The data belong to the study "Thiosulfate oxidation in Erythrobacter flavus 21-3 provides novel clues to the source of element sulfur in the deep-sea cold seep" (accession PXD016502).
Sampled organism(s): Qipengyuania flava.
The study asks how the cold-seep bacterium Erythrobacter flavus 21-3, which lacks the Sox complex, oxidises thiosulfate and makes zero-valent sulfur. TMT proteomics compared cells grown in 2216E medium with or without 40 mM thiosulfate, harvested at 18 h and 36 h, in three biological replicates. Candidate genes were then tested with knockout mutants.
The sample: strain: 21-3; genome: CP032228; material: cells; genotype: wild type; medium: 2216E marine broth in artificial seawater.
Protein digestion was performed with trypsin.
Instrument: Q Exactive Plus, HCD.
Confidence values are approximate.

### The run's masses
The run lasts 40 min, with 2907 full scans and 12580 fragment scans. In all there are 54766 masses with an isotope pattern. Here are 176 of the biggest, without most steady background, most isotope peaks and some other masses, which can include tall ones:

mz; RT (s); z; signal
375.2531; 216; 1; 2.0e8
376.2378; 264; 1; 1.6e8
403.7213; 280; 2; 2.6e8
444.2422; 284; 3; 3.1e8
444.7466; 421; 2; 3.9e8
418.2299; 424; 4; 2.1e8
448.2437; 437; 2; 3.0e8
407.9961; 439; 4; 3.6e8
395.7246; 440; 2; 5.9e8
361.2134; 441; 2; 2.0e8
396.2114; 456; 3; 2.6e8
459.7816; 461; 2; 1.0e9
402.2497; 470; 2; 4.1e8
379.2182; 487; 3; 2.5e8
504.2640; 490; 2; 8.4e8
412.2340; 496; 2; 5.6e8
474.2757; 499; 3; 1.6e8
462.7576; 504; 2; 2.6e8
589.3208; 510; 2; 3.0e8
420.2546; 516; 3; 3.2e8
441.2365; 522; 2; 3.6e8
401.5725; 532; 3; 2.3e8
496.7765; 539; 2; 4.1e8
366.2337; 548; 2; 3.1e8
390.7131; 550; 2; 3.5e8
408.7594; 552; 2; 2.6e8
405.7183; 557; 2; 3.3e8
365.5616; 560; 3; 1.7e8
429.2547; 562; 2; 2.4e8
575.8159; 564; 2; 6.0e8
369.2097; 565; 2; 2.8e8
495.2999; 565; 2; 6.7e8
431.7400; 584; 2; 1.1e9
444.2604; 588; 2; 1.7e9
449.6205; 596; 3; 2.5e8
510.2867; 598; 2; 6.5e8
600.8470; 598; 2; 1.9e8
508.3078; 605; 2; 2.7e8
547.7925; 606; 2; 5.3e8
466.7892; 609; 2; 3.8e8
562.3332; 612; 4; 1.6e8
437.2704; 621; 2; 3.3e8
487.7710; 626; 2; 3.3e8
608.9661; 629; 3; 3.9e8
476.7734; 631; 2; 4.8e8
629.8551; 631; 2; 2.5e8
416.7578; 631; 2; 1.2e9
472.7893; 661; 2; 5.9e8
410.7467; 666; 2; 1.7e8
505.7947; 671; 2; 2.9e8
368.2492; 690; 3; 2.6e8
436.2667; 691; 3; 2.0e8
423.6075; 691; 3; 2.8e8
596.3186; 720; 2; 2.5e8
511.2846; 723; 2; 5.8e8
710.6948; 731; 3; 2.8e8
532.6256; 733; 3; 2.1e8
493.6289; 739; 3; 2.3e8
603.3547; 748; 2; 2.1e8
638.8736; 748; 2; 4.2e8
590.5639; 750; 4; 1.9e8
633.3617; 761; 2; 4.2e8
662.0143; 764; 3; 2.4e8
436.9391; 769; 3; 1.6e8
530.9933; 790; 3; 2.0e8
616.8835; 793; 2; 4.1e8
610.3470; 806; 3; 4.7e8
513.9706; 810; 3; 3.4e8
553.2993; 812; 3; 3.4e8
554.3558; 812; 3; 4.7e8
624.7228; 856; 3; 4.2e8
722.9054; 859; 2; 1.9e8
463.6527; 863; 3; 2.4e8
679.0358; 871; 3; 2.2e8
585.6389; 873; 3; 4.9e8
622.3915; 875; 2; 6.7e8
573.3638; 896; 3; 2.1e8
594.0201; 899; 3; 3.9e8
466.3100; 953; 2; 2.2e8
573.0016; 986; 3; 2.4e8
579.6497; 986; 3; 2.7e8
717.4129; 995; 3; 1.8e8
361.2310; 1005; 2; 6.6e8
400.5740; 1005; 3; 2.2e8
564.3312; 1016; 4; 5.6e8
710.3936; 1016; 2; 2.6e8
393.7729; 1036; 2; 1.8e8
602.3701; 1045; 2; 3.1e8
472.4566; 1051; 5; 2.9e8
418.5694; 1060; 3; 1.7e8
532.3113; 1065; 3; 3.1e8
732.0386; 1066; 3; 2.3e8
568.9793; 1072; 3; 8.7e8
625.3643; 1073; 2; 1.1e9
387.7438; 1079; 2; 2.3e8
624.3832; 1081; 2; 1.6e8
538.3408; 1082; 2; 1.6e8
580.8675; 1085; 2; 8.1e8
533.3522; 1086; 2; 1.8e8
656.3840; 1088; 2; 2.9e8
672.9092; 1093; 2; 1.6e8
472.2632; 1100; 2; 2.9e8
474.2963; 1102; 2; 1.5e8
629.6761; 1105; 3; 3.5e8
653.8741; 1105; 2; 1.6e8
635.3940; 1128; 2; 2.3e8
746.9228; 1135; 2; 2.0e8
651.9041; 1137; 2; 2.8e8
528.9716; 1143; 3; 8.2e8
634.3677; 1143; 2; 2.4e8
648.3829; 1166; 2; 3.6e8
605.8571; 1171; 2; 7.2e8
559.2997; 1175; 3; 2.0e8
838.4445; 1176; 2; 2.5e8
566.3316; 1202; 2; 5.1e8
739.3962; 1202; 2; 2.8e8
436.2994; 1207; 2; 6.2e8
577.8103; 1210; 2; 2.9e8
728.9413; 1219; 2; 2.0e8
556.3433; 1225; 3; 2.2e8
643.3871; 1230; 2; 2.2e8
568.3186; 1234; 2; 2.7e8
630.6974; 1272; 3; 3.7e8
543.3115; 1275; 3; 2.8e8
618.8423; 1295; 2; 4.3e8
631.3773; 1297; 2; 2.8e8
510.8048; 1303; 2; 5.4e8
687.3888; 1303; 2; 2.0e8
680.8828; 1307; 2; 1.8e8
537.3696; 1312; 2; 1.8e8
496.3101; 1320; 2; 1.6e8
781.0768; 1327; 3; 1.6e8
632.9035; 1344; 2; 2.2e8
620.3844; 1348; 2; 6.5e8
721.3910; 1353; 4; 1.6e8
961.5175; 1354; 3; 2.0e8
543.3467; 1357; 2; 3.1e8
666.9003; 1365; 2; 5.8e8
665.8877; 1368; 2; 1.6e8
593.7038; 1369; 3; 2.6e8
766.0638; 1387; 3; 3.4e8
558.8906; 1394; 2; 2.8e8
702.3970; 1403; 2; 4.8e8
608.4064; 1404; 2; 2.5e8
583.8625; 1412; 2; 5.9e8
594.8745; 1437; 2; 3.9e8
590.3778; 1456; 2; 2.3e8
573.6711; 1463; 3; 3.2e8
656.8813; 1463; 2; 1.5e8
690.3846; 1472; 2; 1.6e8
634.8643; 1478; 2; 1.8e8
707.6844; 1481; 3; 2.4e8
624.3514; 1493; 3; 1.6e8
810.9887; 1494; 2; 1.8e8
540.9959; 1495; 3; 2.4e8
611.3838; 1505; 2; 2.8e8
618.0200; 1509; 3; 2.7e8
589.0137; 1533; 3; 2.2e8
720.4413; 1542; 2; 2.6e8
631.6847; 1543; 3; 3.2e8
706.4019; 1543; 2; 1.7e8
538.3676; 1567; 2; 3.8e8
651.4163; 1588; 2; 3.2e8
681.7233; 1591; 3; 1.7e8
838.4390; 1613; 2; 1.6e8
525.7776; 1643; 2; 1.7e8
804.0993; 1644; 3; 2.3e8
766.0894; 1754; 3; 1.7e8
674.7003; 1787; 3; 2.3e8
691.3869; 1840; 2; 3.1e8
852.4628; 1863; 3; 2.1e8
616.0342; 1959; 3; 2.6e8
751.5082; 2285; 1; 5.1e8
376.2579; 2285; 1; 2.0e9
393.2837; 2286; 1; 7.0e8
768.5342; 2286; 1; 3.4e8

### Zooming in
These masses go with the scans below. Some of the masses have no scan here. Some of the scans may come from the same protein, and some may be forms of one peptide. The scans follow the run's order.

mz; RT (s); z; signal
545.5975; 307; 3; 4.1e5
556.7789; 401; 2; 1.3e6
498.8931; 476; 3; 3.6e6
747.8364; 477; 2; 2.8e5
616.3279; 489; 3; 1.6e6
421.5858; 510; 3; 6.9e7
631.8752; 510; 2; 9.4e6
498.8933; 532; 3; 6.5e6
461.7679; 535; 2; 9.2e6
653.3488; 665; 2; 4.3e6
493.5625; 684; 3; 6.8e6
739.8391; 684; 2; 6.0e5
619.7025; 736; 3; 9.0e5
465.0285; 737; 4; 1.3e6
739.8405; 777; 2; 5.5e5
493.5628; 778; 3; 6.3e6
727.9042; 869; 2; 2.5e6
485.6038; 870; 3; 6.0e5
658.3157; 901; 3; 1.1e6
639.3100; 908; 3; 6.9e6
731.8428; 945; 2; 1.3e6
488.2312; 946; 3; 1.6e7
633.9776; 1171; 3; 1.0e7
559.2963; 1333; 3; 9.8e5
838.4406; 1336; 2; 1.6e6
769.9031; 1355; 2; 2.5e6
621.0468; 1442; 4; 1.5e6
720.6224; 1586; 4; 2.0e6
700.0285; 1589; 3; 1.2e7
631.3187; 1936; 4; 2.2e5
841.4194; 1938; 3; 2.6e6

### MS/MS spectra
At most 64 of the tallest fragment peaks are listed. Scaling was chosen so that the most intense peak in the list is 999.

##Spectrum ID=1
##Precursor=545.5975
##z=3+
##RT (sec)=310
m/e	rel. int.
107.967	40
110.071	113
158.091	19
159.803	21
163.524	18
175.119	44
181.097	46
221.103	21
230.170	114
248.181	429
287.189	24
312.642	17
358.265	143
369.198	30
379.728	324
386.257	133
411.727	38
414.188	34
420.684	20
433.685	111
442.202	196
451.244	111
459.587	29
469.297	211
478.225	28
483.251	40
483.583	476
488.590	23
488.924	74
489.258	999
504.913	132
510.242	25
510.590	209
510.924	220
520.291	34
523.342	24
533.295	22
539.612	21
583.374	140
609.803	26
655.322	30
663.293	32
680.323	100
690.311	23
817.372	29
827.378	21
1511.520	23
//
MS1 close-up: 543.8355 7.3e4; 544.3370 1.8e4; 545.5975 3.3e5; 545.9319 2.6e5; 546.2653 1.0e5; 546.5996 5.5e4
Proposed peptides: unidentified

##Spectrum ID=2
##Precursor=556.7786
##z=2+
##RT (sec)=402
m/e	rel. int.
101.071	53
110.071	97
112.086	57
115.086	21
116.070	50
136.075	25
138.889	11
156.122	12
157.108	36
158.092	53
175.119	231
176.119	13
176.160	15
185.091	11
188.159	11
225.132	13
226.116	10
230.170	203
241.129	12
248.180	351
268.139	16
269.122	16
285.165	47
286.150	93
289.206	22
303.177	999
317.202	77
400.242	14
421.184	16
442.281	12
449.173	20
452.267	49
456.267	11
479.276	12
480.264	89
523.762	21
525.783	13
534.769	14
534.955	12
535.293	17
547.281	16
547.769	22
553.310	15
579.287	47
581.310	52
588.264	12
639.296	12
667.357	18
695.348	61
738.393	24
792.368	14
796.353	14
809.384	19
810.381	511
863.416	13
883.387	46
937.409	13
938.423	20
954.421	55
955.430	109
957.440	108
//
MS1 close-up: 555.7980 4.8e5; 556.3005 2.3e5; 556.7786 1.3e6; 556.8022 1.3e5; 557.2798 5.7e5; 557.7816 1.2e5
Proposed peptides:
1. [TMT6plex]-SYTNDQR	99%
Protein: Glyceraldehyde-3-phosphate dehydrogenase (gap, A0A5P6NC69, Qipengyuania flava)
Peak identities: 303.18 = y2, 810.38 = b5, 175.12 = y1, 230.17 = whole tag, 286.15 = y2-NH3, 480.26 = b2, 317.20 = b1, 695.35 = b4, 112.09 = imm R-NH3, 158.09 = y1-NH3, 101.07 = imm Q, 581.31 = b3, 452.27 = a2, 285.17 = y2-H2O, 157.11 = y1-H2O, 136.08 = imm Y, 289.21 = a1, 547.77 = precursor-H2O++, 667.36 = a4, 792.37 = b5-H2O, 796.35 = y6

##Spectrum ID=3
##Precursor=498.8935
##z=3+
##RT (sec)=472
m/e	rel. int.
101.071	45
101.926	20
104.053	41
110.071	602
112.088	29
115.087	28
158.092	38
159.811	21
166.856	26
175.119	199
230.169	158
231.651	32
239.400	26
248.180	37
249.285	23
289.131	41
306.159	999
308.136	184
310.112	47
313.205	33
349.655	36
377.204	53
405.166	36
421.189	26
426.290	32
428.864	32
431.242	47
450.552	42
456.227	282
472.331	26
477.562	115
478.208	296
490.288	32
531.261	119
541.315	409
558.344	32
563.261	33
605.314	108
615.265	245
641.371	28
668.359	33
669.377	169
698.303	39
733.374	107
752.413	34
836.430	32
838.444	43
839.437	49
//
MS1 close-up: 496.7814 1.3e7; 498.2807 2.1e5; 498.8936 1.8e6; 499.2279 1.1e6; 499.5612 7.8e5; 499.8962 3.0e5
Proposed peptides:
1. [TMT6plex]-M[Oxidation]LDQM[Oxidation]HGDMR	99%
Protein: Glyceraldehyde-3-phosphate dehydrogenase (gap, A0A5P6NC69, Qipengyuania flava)
Peak identities: 306.16 = y2, 110.07 = imm H, 541.32 = b3-CH4SO, 478.21 = y4, 615.27 = y5, 175.12 = y1, 308.14 = y5++, 669.38 = b4-CH4SO, 230.17 = whole tag, 477.56 = precursor-CH4SO+++, 605.31 = b3, 733.37 = b4, 377.20 = b1, 310.11 = int(HGD), 101.07 = imm Q, 104.05 = imm M, 289.13 = y2-NH3, 698.30 = y6-CH4SO, 158.09 = y1-NH3, 490.29 = b2, 426.29 = b2-CH4SO, 112.09 = imm R-NH3, 421.19 = y3

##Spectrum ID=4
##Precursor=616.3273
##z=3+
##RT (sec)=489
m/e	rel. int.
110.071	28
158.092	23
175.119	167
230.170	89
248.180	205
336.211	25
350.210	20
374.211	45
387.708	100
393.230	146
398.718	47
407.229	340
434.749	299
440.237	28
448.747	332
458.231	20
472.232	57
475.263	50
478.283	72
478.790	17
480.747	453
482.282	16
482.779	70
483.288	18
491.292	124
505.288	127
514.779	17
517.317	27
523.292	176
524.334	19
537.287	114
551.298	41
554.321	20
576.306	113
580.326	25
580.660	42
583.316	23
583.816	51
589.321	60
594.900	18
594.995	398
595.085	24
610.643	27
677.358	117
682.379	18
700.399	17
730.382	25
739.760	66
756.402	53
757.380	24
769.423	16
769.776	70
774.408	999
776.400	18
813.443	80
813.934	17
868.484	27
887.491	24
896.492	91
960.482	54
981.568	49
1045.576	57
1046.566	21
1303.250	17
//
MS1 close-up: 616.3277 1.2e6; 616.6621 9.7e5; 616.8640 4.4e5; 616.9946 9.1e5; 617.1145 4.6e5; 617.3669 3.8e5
Proposed peptides:
1. [TMT6plex]-RGGAQNM[Oxidation]IPTTTGAAR	99%
Protein: Glyceraldehyde-3-phosphate dehydrogenase (gap, A0A5P6NC69, Qipengyuania flava)
Peak identities: 774.41 = y8, 480.75 = b7++, 595.00 = precursor-CH4SO+++, 407.23 = b6++, 175.12 = y1, 677.36 = y7, 537.29 = b8++, 576.31 = y6, 387.71 = y8++, 896.49 = b7-CH4SO, 230.17 = whole tag, 813.44 = b6, 472.23 = b7-NH3++, 960.48 = b7, 756.40 = y8-H2O, 475.26 = y5, 398.72 = b6-NH3++, 374.21 = y4, 610.64 = precursor-NH3+++, 887.49 = y9, 757.38 = y8-NH3, 158.09 = y1-NH3, 458.23 = y5-NH3, 350.21 = b5++, 554.32 = b4-NH3, 682.38 = b5-NH3, 483.29 = b3-NH3

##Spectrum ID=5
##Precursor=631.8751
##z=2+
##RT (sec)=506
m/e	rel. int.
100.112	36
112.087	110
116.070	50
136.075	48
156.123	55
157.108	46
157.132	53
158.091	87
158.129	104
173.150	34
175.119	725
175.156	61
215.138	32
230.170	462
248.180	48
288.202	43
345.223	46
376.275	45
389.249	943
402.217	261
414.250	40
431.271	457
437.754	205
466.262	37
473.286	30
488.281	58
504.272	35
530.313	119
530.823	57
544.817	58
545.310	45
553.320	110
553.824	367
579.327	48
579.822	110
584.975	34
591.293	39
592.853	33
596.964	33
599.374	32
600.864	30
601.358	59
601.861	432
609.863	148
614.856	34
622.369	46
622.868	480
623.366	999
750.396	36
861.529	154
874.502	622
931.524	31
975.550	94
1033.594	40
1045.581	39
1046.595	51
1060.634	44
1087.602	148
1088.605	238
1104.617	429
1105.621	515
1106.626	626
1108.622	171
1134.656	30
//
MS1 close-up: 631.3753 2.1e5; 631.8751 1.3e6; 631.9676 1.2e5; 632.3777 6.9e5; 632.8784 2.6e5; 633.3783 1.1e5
Proposed peptides:
1. [TMT6plex]-GDK[TMT6plex]DTLR	95%
Protein: Tim44 domain-containing protein (D0Y83_05175, A0A5P6N9Q1, Qipengyuania flava)
Peak identities: 623.37 = precursor-NH3++, 389.25 = y3, 175.12 = y1, 874.50 = b4, 622.87 = precursor-H2O++, 230.17 = whole tag, 431.27 = y5++, 402.22 = b2, 437.75 = b4++, 861.53 = y5, 112.09 = imm R-NH3, 975.55 = b5, 158.09 = y1-NH3, 488.28 = b5++, 544.82 = b6++, 157.11 = y1-H2O, 288.20 = y2, 504.27 = y4, 215.14 = int(TL)

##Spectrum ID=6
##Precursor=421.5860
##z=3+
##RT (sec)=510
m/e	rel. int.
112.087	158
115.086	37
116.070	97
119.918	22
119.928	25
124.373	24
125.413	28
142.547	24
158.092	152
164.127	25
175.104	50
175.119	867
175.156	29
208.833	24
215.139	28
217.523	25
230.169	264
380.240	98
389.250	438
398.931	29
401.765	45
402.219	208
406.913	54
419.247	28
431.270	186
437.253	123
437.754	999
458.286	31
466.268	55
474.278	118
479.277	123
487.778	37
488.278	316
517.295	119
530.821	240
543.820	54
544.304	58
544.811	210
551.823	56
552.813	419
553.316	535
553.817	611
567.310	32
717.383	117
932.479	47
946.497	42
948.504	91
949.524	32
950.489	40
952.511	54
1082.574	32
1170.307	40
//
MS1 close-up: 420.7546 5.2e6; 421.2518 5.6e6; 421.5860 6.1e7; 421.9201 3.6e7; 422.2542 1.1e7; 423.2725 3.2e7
The same neutral mass as scan 5, at another charge and at about the same time. Shared peaks include that scan's b2, b4++, b5++, y1, y3 and y5++.
Proposed peptides:
1. [TMT6plex]-GDK[TMT6plex]DTLR	98%
Protein: Tim44 domain-containing protein (D0Y83_05175, A0A5P6N9Q1, Qipengyuania flava)
Peak identities: 437.75 = b4++, 175.12 = y1, 389.25 = y3, 488.28 = b5++, 230.17 = whole tag, 402.22 = b2, 431.27 = y5++, 112.09 = imm R-NH3, 158.09 = y1-NH3, 479.28 = b5-H2O++, 380.24 = b3++, 215.14 = int(TL)

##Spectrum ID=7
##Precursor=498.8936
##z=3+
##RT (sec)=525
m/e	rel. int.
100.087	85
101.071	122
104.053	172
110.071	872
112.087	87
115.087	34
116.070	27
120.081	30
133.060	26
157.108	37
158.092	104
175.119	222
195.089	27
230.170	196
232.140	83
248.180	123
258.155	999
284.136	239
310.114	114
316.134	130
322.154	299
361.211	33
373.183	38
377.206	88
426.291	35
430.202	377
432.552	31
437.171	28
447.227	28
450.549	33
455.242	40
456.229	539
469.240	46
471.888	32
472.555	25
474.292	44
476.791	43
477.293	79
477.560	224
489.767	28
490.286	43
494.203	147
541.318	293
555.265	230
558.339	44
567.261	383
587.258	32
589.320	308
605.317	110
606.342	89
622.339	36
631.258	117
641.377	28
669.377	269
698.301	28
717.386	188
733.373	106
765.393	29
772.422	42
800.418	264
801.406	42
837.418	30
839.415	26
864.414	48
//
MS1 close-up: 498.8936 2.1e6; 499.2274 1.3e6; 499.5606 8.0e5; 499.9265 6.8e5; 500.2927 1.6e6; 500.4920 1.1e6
Proposed peptides:
1. [TMT6plex]-MLDQM[Oxidation]HGDM[Oxidation]R	80%
2. [TMT6plex]-M[Oxidation]LDQMHGDM[Oxidation]R	15%
The doubt is over which residue is modified.
Protein: Glyceraldehyde-3-phosphate dehydrogenase (gap, A0A5P6NC69, Qipengyuania flava)
Peak identities for the leading candidate: 258.16 = y2-CH4SO, 110.07 = imm H, 567.26 = y5-CH4SO, 430.20 = y4-CH4SO, 589.32 = b3, 322.15 = y2, 800.42 = b5-CH4SO, 284.14 = y5-CH4SO++, 477.56 = precursor-CH4SO+++, 175.12 = y1, 230.17 = whole tag, 717.39 = b4, 104.05 = imm M, 494.20 = y4, 316.13 = y5++, 101.07 = imm Q, 631.26 = y5, 310.11 = int(HGD), 158.09 = y1-NH3, 112.09 = imm R-NH3, 864.41 = b5, 474.29 = b2, 373.18 = y3-CH4SO, 157.11 = y1-H2O, 361.21 = b1, 587.26 = b8++

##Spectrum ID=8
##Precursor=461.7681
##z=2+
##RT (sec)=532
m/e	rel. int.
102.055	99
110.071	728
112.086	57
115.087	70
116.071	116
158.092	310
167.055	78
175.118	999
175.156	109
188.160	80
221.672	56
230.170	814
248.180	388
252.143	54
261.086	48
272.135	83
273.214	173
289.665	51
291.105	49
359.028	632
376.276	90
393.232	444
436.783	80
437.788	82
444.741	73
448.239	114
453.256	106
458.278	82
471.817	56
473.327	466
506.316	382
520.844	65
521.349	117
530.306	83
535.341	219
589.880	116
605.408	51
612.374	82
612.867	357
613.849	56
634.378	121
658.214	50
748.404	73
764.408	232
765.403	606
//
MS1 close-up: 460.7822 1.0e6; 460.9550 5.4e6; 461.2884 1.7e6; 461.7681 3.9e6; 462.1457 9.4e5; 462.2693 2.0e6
Proposed peptides: none found

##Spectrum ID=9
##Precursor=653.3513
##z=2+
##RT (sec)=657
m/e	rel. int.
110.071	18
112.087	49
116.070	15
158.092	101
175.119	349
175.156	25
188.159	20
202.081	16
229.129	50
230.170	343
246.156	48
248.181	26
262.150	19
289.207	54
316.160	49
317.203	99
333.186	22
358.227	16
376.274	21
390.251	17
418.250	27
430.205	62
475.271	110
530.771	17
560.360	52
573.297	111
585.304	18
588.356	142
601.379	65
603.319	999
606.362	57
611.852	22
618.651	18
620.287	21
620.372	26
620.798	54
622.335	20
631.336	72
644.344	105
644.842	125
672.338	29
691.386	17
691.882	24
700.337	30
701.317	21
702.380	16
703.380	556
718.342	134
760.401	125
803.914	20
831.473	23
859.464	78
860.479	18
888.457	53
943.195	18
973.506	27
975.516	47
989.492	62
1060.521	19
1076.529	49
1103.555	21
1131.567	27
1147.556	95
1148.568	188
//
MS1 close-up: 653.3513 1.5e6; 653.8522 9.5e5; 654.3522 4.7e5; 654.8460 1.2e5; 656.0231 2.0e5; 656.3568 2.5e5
Proposed peptides: no confident match

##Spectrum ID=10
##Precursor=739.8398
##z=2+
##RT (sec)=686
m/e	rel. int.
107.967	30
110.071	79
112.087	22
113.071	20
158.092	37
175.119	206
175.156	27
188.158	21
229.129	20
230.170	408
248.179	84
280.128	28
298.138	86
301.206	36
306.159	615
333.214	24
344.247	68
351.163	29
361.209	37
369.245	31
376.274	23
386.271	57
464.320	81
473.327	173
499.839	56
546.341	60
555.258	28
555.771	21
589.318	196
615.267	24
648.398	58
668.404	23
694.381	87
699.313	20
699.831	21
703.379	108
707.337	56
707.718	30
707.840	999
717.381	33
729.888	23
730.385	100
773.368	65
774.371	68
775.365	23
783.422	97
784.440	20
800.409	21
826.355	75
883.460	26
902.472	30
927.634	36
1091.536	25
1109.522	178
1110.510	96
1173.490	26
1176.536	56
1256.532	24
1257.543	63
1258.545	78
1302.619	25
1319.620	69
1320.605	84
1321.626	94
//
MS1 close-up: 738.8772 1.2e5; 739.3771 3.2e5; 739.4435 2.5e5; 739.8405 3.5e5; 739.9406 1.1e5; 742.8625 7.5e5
Relative to scan 3, this peptide measures about 15.99 Da lighter. Shared peaks include that scan's y1, y2 and y5. Moved by the same mass: scan 3's b1 to 361.21, b3 to 589.32, b4 to 717.38.
Proposed peptides:
1. [TMT6plex]-MLDQM[Oxidation]HGDMR	99%
Protein: Glyceraldehyde-3-phosphate dehydrogenase (gap, A0A5P6NC69, Qipengyuania flava)
Peak identities: 707.84 = precursor-CH4SO++, 306.16 = y2, 230.17 = whole tag, 175.12 = y1, 589.32 = b3, 1109.52 = b8-CH4SO, 110.07 = imm H, 826.36 = y7-CH4SO, 158.09 = y1-NH3, 361.21 = b1, 717.38 = b4, 615.27 = y5, 333.21 = a1, 112.09 = imm R-NH3

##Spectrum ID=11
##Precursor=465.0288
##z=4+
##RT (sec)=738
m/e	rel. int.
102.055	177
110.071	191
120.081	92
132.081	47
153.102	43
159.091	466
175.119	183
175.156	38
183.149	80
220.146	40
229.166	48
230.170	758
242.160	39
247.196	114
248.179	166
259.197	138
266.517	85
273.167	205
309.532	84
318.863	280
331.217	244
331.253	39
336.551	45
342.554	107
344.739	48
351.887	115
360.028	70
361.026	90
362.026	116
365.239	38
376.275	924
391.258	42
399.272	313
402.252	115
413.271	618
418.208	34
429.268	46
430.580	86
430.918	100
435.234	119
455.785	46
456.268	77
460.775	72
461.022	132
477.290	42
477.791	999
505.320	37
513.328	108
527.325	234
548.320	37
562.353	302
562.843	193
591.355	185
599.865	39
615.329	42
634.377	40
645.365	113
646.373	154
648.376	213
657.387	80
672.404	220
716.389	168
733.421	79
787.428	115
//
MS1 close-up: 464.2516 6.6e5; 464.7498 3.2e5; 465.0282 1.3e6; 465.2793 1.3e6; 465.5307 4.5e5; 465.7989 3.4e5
Proposed peptides:
1. [TMT6plex]-K[TMT6plex]THEVAGNWK[TMT6plex]	99%
Protein: Rieske domain-containing protein (EKJ_20020, A0A3T1CJH1, Qipengyuania flava)
Peak identities: 477.79 = b4++, 376.28 = y1, 230.17 = whole tag, 413.27 = b3++, 159.09 = imm W, 562.35 = y2, 318.86 = b4+++, 527.33 = b5++, 648.38 = b8++, 273.17 = y2-NH3++, 562.84 = b6++, 110.07 = imm H, 591.36 = b7++, 102.06 = imm E, 716.39 = y4-NH3, 461.02 = precursor-NH3++++ 13C, 351.89 = b5+++, 787.43 = y5-NH3, 733.42 = y4, 460.78 = precursor-NH3++++, 344.74 = b2++

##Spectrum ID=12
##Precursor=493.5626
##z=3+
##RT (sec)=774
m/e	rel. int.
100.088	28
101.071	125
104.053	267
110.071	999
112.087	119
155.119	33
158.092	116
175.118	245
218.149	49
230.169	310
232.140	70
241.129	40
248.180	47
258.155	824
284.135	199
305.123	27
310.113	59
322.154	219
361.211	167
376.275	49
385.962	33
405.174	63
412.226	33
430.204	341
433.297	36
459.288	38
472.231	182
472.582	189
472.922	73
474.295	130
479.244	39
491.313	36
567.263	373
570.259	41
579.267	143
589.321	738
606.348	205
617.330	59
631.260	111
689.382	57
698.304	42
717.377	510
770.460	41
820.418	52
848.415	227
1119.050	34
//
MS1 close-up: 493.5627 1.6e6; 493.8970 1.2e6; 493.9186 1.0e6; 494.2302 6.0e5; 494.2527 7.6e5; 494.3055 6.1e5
Same neutral mass as scan 10, at another charge. A modification may sit on another residue here, which would move the fragments between the two sites. Recurring here: that scan's b1, b3, b4 and y1.
Proposed peptides:
1. [TMT6plex]-MLDQMHGDM[Oxidation]R	99%
Protein: Glyceraldehyde-3-phosphate dehydrogenase (gap, A0A5P6NC69, Qipengyuania flava)
Peak identities: 110.07 = imm H, 258.16 = y2-CH4SO, 589.32 = b3, 717.38 = b4, 567.26 = y5-CH4SO, 430.20 = y4-CH4SO, 230.17 = whole tag, 104.05 = imm M, 175.12 = y1, 848.42 = b5, 322.15 = y2, 472.23 = precursor-CH4SO+++, 361.21 = b1, 579.27 = b8++, 474.30 = b2, 101.07 = imm Q, 112.09 = imm R-NH3, 158.09 = y1-NH3, 631.26 = y5, 310.11 = int(HGD), 689.38 = a4, 698.30 = y6-CH4SO, 570.26 = b8-H2O++, 305.12 = y2-NH3

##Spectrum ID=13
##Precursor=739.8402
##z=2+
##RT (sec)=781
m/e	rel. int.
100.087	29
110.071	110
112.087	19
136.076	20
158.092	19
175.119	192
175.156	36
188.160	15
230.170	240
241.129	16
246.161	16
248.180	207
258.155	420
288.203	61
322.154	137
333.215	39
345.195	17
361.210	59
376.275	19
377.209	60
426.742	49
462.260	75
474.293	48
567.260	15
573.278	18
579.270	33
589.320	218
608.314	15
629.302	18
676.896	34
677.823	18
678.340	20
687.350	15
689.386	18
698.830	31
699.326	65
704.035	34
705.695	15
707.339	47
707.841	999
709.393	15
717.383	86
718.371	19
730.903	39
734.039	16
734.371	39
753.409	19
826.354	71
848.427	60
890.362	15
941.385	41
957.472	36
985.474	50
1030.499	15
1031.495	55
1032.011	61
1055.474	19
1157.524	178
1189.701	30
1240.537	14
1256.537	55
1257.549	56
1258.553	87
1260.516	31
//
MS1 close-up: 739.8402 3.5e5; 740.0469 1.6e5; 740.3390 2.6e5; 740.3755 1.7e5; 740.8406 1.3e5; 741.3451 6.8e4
The same neutral mass as scan 12, in a different charge state and at about the same time. Shared peaks include that scan's b1, b2, b3, b4, b5, b8++, y1 and y2.
Proposed peptides:
1. [TMT6plex]-MLDQMHGDM[Oxidation]R	99%
Protein: Glyceraldehyde-3-phosphate dehydrogenase (gap, A0A5P6NC69, Qipengyuania flava)
Peak identities: 707.84 = precursor-CH4SO++, 258.16 = y2-CH4SO, 230.17 = whole tag, 589.32 = b3, 175.12 = y1, 1157.52 = b8, 322.15 = y2, 110.07 = imm H, 717.38 = b4, 848.43 = b5, 361.21 = b1, 985.47 = b6, 474.29 = b2, 941.39 = y8-CH4SO, 333.22 = a1, 579.27 = b8++, 158.09 = y1-NH3, 112.09 = imm R-NH3, 689.39 = a4, 567.26 = y5-CH4SO, 890.36 = y7

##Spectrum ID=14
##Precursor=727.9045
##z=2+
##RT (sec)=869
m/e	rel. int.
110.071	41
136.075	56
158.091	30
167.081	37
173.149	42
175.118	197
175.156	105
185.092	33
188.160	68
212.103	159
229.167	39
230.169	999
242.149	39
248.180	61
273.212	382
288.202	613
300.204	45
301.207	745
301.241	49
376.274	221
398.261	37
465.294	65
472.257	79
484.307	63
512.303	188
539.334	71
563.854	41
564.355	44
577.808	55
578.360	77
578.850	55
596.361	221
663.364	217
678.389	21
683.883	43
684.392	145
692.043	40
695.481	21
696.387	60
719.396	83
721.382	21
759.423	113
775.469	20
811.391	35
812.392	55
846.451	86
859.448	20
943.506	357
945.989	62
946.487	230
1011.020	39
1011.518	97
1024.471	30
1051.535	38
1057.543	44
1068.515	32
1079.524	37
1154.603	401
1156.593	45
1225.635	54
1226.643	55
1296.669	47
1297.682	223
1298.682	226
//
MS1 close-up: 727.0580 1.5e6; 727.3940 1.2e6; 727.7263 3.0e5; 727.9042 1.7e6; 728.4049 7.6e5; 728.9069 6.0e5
Proposed peptides:
1. [TMT6plex]-APNPSYGYK[TMT6plex]	99%
Protein: Uncharacterized protein (EKJ_13480, A0A3T1CHP8, Qipengyuania flava)
Peak identities: 230.17 = whole tag, 301.21 = b1, 1154.60 = y8, 273.21 = a1, 943.51 = y6, 376.27 = y1, 596.36 = y3, 512.30 = b3, 212.10 = int(PN), 759.42 = y4, 846.45 = y5, 719.40 = precursor-NH3++, 472.26 = y6++, 539.33 = y2, 484.31 = a3, 696.39 = b5, 136.08 = imm Y, 577.81 = y8++, 1057.54 = y7, 1051.54 = a8, 1079.52 = b8, 398.26 = b2, 167.08 = int(PS-H2O), 185.09 = int(PS), 859.45 = b6

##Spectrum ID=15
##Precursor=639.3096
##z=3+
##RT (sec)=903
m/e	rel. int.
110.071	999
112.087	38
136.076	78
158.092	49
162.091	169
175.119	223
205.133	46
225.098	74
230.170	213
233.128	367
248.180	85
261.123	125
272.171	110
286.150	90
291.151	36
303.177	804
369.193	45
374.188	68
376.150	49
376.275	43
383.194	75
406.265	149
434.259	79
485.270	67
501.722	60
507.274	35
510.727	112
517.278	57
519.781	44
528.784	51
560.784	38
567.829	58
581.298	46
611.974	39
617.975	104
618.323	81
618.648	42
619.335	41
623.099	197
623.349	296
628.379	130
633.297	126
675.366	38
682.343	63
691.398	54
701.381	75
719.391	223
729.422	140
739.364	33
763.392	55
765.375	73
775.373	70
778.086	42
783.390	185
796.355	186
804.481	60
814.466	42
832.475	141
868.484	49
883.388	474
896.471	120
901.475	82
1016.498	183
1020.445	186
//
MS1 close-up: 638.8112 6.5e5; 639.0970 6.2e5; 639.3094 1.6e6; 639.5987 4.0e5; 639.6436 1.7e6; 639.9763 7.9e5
Compared with scan 2, this peptide measures about 803.36 Da heavier. Shared peaks include scan 2's y1, y2 and y6.
Proposed peptides:
1. [TMT6plex]-GFM[Oxidation]TTIHSYTNDQR	99%
Protein: Glyceraldehyde-3-phosphate dehydrogenase (gap, A0A5P6NC69, Qipengyuania flava)
Peak identities: 110.07 = imm H, 303.18 = y2, 883.39 = y7, 175.12 = y1, 719.39 = b5-CH4SO, 230.17 = whole tag, 796.36 = y6, 1020.45 = y8, 783.39 = b5, 406.27 = a2, 832.48 = b6-CH4SO, 633.30 = y5, 896.47 = b6, 510.73 = y8++, 617.98 = precursor-CH4SO+++, 286.15 = y2-NH3, 434.26 = b2, 136.08 = imm Y, 225.10 = int(HS), 765.38 = b5-H2O, 682.34 = b4, 501.72 = y8-H2O++, 158.09 = y1-NH3, 868.48 = a6, 581.30 = b3, 560.78 = b8++, 112.09 = imm R-NH3

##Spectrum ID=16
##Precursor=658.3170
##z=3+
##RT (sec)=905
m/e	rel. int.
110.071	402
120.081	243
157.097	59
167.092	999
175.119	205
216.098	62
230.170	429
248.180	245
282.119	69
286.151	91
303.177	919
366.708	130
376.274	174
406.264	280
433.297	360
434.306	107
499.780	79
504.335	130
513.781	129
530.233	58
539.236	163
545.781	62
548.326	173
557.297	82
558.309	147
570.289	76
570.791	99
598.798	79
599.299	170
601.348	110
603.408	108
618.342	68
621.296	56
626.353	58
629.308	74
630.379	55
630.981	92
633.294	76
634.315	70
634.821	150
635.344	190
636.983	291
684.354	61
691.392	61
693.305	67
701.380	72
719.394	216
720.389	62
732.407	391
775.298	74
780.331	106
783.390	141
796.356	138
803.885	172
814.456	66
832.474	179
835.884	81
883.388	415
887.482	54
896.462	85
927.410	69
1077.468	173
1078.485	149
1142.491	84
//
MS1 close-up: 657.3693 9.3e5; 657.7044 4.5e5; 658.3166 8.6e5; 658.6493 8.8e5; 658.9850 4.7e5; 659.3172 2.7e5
Against scan 15, the neutral mass is about 57.02 Da heavier. The peaks in common include that scan's b5, y1, y2, y5, y6 and y7. Moved by the same mass, divided by the ion's charge: that scan's y8 to 1077.47, y8++ to 539.24.
Proposed peptides:
1. [TMT6plex]-GFM[Oxidation]TTIH[Carbamidomethyl]SYTNDQR	90%
Protein: Glyceraldehyde-3-phosphate dehydrogenase (gap, A0A5P6NC69, Qipengyuania flava)
Peak identities: 303.18 = y2, 230.17 = whole tag, 883.39 = y7, 110.07 = imm H, 636.98 = precursor-CH4SO+++, 406.26 = a2, 120.08 = imm F, 719.39 = b5-CH4SO, 175.12 = y1, 832.47 = b6-CH4SO, 1077.47 = y8, 539.24 = y8++, 783.39 = b5, 796.36 = y6, 286.15 = y2-NH3, 835.88 = b12++, 633.29 = y5, 618.34 = b4-CH4SO, 545.78 = b7++, 530.23 = y8-H2O++

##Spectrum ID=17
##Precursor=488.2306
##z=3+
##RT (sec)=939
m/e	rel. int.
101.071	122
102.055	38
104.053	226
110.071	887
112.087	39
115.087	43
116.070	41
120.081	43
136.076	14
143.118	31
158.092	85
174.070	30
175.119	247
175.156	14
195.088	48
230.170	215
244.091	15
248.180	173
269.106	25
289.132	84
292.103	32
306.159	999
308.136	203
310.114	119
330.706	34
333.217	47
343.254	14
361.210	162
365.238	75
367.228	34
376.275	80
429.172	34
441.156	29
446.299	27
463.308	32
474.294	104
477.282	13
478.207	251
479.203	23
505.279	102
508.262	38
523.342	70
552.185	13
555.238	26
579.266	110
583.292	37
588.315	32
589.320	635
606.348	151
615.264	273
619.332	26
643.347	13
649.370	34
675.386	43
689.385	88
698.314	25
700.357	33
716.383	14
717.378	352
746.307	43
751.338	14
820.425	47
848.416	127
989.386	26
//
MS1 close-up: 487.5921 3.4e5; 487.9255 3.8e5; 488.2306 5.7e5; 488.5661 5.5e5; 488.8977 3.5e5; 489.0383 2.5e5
Relative to scan 10, this peptide measures about 16.00 Da lighter. Shared peaks include scan 10's b1, b3, b4, y1, y2 and y5.
Proposed peptides:
1. [TMT6plex]-MLDQMHGDMR	99%
Protein: Glyceraldehyde-3-phosphate dehydrogenase (gap, A0A5P6NC69, Qipengyuania flava)
Peak identities: 306.16 = y2, 110.07 = imm H, 589.32 = b3, 717.38 = b4, 615.26 = y5, 478.21 = y4, 175.12 = y1, 104.05 = imm M, 230.17 = whole tag, 308.14 = y5++, 361.21 = b1, 848.42 = b5, 101.07 = imm Q, 310.11 = int(HGD), 579.27 = b8++, 474.29 = b2, 689.39 = a4, 158.09 = y1-NH3, 289.13 = y2-NH3, 195.09 = int(HG), 333.22 = a1, 820.43 = a5, 746.31 = y6, 112.09 = imm R-NH3, 429.17 = y7-NH3++, 700.36 = b4-NH3, 441.16 = int(MHGD), 446.30 = a2, 989.39 = y8, 269.11 = int(MH), 244.09 = int(DQ)

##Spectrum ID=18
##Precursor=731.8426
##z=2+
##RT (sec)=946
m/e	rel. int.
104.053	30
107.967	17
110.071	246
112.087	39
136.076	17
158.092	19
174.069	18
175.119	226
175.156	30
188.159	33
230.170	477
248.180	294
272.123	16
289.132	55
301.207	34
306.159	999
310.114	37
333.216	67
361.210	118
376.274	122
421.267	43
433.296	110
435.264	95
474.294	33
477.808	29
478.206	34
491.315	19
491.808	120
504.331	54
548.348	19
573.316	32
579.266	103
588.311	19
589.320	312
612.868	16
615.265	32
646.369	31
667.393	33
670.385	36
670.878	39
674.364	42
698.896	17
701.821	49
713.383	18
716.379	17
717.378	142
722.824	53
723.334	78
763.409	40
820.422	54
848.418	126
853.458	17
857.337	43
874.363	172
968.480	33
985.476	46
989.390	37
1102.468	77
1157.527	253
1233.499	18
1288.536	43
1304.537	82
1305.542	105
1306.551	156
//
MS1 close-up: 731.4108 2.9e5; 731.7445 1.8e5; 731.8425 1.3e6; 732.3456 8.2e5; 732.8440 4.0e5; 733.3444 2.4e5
The same neutral mass as scan 17, in a different charge state and at about the same time. Recurring here: that scan's b4, b5, b8++, y1, y2, y4, y5 and y8.
Proposed peptides:
1. [TMT6plex]-MLDQMHGDMR	99%
Protein: Glyceraldehyde-3-phosphate dehydrogenase (gap, A0A5P6NC69, Qipengyuania flava)
Peak identities: 306.16 = y2, 230.17 = whole tag, 589.32 = b3, 1157.53 = b8, 110.07 = imm H, 175.12 = y1, 874.36 = y7, 717.38 = b4, 848.42 = b5, 361.21 = b1, 579.27 = b8++, 723.33 = precursor-NH3++, 1102.47 = y9, 333.22 = a1, 289.13 = y2-NH3, 820.42 = a5, 985.48 = b6, 857.34 = y7-NH3, 112.09 = imm R-NH3, 310.11 = int(HGD), 989.39 = y8, 478.21 = y4, 474.29 = b2, 615.27 = y5, 104.05 = imm M, 158.09 = y1-NH3

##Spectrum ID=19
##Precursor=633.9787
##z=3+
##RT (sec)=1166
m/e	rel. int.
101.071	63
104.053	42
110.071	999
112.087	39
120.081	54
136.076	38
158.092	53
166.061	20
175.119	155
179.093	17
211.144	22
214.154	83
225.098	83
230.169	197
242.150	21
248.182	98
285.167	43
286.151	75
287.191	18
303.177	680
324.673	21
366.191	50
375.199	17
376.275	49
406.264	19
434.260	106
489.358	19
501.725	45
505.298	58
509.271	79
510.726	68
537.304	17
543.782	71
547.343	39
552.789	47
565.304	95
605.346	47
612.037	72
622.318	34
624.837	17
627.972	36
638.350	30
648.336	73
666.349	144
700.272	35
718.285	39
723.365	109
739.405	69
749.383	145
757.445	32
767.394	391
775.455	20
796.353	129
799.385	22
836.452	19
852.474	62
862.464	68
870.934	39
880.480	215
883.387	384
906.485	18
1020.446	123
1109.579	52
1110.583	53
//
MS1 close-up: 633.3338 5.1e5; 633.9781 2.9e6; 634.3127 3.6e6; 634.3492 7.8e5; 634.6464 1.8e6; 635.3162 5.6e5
Compared with scan 15, the neutral mass is about 15.99 Da lighter. The peaks in common include that scan's b2, y1, y2, y6, y7, y8 and y8++. Shifted by that mass, divided by the ion's charge: that scan's b3 to 565.30, b4 to 666.35, b5 to 767.39, b6 to 880.48, b8++ to 552.79.
Proposed peptides:
1. [TMT6plex]-GFMTTIHSYTNDQR	99%
Protein: Glyceraldehyde-3-phosphate dehydrogenase (gap, A0A5P6NC69, Qipengyuania flava)
Peak identities: 110.07 = imm H, 303.18 = y2, 767.39 = b5, 883.39 = y7, 880.48 = b6, 230.17 = whole tag, 175.12 = y1, 749.38 = b5-H2O, 666.35 = b4, 796.35 = y6, 1020.45 = y8, 434.26 = b2, 565.30 = b3, 225.10 = int(HS), 509.27 = b7++, 286.15 = y2-NH3, 648.34 = b4-H2O, 543.78 = b8-H2O++, 739.41 = a5, 510.73 = y8++, 862.46 = b6-H2O, 101.07 = imm Q, 120.08 = imm F, 158.09 = y1-NH3, 552.79 = b8++, 501.73 = y8-H2O++, 285.17 = y2-H2O, 104.05 = imm M, 112.09 = imm R-NH3, 136.08 = imm Y, 627.97 = precursor-H2O+++, 638.35 = a4, 799.39 = b12++, 406.26 = a2, 287.19 = b1, 537.30 = a3

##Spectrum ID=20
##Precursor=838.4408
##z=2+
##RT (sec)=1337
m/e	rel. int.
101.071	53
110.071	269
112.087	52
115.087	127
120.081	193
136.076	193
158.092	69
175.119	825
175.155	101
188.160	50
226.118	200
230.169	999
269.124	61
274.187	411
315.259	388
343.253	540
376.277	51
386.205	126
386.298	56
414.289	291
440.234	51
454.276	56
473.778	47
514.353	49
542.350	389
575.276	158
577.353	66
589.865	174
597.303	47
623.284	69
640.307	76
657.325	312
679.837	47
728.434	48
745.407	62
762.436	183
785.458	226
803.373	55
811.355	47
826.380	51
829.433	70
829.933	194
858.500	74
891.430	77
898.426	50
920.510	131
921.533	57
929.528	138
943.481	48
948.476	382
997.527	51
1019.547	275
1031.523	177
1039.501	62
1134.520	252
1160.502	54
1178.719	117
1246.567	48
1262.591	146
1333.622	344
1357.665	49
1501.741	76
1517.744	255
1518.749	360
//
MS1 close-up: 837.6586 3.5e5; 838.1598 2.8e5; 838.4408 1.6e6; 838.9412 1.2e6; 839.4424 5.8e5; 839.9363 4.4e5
Proposed peptides:
1. [TMT6plex]-LAQWGYAPGGGVDR	99%
Protein: Sulfotransferase (D0Y83_05760, A0A5P6NA57, Qipengyuania flava)
Peak identities: 230.17 = whole tag, 175.12 = y1, 343.25 = b1, 542.35 = b3, 315.26 = a1, 1333.62 = y13, 657.33 = y7, 414.29 = b2, 1019.55 = b7, 1134.52 = y11, 785.46 = b5, 226.12 = int(APG), 829.93 = precursor-NH3++, 136.08 = imm Y, 1262.59 = y12, 891.43 = y9, 1501.74 = b13, 640.31 = y7-NH3, 829.43 = precursor-H2O++, 158.09 = y1-NH3, 623.28 = y12-NH3++, 269.12 = int(PGGG), 386.30 = a2, 101.07 = imm Q, 112.09 = imm R-NH3, 514.35 = a3, 728.43 = b4

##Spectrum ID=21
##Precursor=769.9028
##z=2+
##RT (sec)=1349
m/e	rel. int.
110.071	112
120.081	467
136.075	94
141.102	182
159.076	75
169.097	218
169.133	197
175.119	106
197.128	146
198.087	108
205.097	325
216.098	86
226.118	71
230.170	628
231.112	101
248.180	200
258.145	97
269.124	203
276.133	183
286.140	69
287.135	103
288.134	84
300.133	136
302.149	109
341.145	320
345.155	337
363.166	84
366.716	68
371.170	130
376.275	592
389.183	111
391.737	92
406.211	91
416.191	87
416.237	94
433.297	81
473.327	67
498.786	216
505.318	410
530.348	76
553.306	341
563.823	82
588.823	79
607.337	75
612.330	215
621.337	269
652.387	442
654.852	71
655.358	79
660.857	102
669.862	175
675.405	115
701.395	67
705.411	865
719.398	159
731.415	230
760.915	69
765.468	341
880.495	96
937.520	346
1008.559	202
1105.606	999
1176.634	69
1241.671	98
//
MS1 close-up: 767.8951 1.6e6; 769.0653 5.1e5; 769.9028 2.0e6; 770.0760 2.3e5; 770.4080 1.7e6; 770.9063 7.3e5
Proposed peptides: none found

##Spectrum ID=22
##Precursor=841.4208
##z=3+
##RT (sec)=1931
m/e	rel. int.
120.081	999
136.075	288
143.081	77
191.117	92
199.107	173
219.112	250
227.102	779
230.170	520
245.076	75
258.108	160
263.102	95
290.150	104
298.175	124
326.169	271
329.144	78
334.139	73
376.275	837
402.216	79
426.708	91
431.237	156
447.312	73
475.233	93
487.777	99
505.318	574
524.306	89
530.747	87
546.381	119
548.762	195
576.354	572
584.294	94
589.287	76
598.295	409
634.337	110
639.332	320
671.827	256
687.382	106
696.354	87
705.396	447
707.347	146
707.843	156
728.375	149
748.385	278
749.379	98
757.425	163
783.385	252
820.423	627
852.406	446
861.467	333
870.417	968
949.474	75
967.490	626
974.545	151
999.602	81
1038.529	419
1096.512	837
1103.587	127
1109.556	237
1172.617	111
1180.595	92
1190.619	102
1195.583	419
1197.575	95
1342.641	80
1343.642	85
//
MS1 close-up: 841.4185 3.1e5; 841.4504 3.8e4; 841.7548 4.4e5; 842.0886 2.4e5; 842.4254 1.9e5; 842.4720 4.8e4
Proposed peptides:
1. [TMT6plex]-FFN[Deamidated]GSSPEVFAAAFDEAEK[TMT6plex]	99%
Protein: Uncharacterized protein (EKJ_13480, A0A3T1CHP8, Qipengyuania flava)
Peak identities: 120.08 = imm F, 870.42 = b6, 376.28 = y1, 1096.51 = b8, 227.10 = int(PE), 820.42 = y5, 505.32 = y2, 576.35 = y3, 230.17 = whole tag, 705.40 = y4, 852.41 = b6-H2O, 1038.53 = y7, 1195.58 = b9, 639.33 = b3, 326.17 = int(PEV), 783.39 = b5, 219.11 = int(FA), 1109.56 = y8, 199.11 = int(PE-CO), 687.38 = y4-H2O, 290.15 = int(FAA), 263.10 = int(FN[Deamidated]), 1180.60 = y9, 191.12 = int(FA-CO), 524.31 = b2, 696.35 = b4, 1343.64 = b10 13C, 1342.64 = b10, 329.14 = int(GSSP), 143.08 = int(AA), 245.08 = int(DE), 334.14 = int(AFD)

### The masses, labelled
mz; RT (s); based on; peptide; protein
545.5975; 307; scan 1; unknown; -
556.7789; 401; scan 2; [TMT6plex]-SYTNDQR; gap
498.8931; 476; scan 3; [TMT6plex]-M[Oxidation]LDQM[Oxidation]HGDMR; gap
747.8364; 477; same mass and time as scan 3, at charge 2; [TMT6plex]-M[Oxidation]LDQM[Oxidation]HGDMR; gap
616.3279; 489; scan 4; [TMT6plex]-RGGAQNM[Oxidation]IPTTTGAAR; gap
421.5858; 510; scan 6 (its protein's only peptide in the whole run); [TMT6plex]-GDK[TMT6plex]DTLR; Tim44 domain-containing protein (A0A5P6N9Q1) (rests on one peptide)
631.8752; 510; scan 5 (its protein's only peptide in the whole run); [TMT6plex]-GDK[TMT6plex]DTLR; Tim44 domain-containing protein (A0A5P6N9Q1) (rests on one peptide)
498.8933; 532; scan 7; [TMT6plex]-MLDQM[Oxidation]HGDM[Oxidation]R (site uncertain); gap
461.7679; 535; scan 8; unknown; -
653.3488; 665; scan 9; unknown; -
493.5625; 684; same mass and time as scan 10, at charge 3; [TMT6plex]-MLDQM[Oxidation]HGDMR; gap
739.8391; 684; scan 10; [TMT6plex]-MLDQM[Oxidation]HGDMR; gap
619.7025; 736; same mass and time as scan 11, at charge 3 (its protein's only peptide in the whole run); [TMT6plex]-K[TMT6plex]THEVAGNWK[TMT6plex]; Rieske domain-containing protein (A0A3T1CJH1) (rests on one peptide)
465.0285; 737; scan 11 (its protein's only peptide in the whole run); [TMT6plex]-K[TMT6plex]THEVAGNWK[TMT6plex]; Rieske domain-containing protein (A0A3T1CJH1) (rests on one peptide)
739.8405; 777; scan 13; [TMT6plex]-MLDQMHGDM[Oxidation]R; gap
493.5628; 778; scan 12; [TMT6plex]-MLDQMHGDM[Oxidation]R; gap
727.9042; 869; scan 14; [TMT6plex]-APNPSYGYK[TMT6plex]; Uncharacterized protein (A0A3T1CHP8)
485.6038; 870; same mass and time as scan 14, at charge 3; [TMT6plex]-APNPSYGYK[TMT6plex]; Uncharacterized protein (A0A3T1CHP8)
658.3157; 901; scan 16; [TMT6plex]-GFM[Oxidation]TTIH[Carbamidomethyl]SYTNDQR; gap
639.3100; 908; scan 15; [TMT6plex]-GFM[Oxidation]TTIHSYTNDQR; gap
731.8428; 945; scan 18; [TMT6plex]-MLDQMHGDMR; gap
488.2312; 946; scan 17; [TMT6plex]-MLDQMHGDMR; gap
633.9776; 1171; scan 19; [TMT6plex]-GFMTTIHSYTNDQR; gap
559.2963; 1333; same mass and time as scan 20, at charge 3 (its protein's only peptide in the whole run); [TMT6plex]-LAQWGYAPGGGVDR; Sulfotransferase (A0A5P6NA57) (rests on one peptide)
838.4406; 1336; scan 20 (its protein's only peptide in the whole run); [TMT6plex]-LAQWGYAPGGGVDR; Sulfotransferase (A0A5P6NA57) (rests on one peptide)
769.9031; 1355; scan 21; unknown; -
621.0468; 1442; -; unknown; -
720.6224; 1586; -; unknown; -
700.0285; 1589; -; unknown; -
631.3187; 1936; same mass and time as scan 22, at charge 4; [TMT6plex]-FFN[Deamidated]GSSPEVFAAAFDEAEK[TMT6plex]; Uncharacterized protein (A0A3T1CHP8)
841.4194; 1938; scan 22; [TMT6plex]-FFN[Deamidated]GSSPEVFAAAFDEAEK[TMT6plex]; Uncharacterized protein (A0A3T1CHP8)

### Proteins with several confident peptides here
- Scans 2, 3, 4, 7, 10, 12, 13, 15, 16, 17, 18 and 19: 4 peptides of Glyceraldehyde-3-phosphate dehydrogenase (gap, A0A5P6NC69, Qipengyuania flava). These scans cover residues 174-197 and 200-215 of its 335 residues.
- Scans 14 and 22: 2 peptides of Uncharacterized protein (EKJ_13480, A0A3T1CHP8, Qipengyuania flava). These scans cover residues 113-121 and 199-217 of its 519 residues.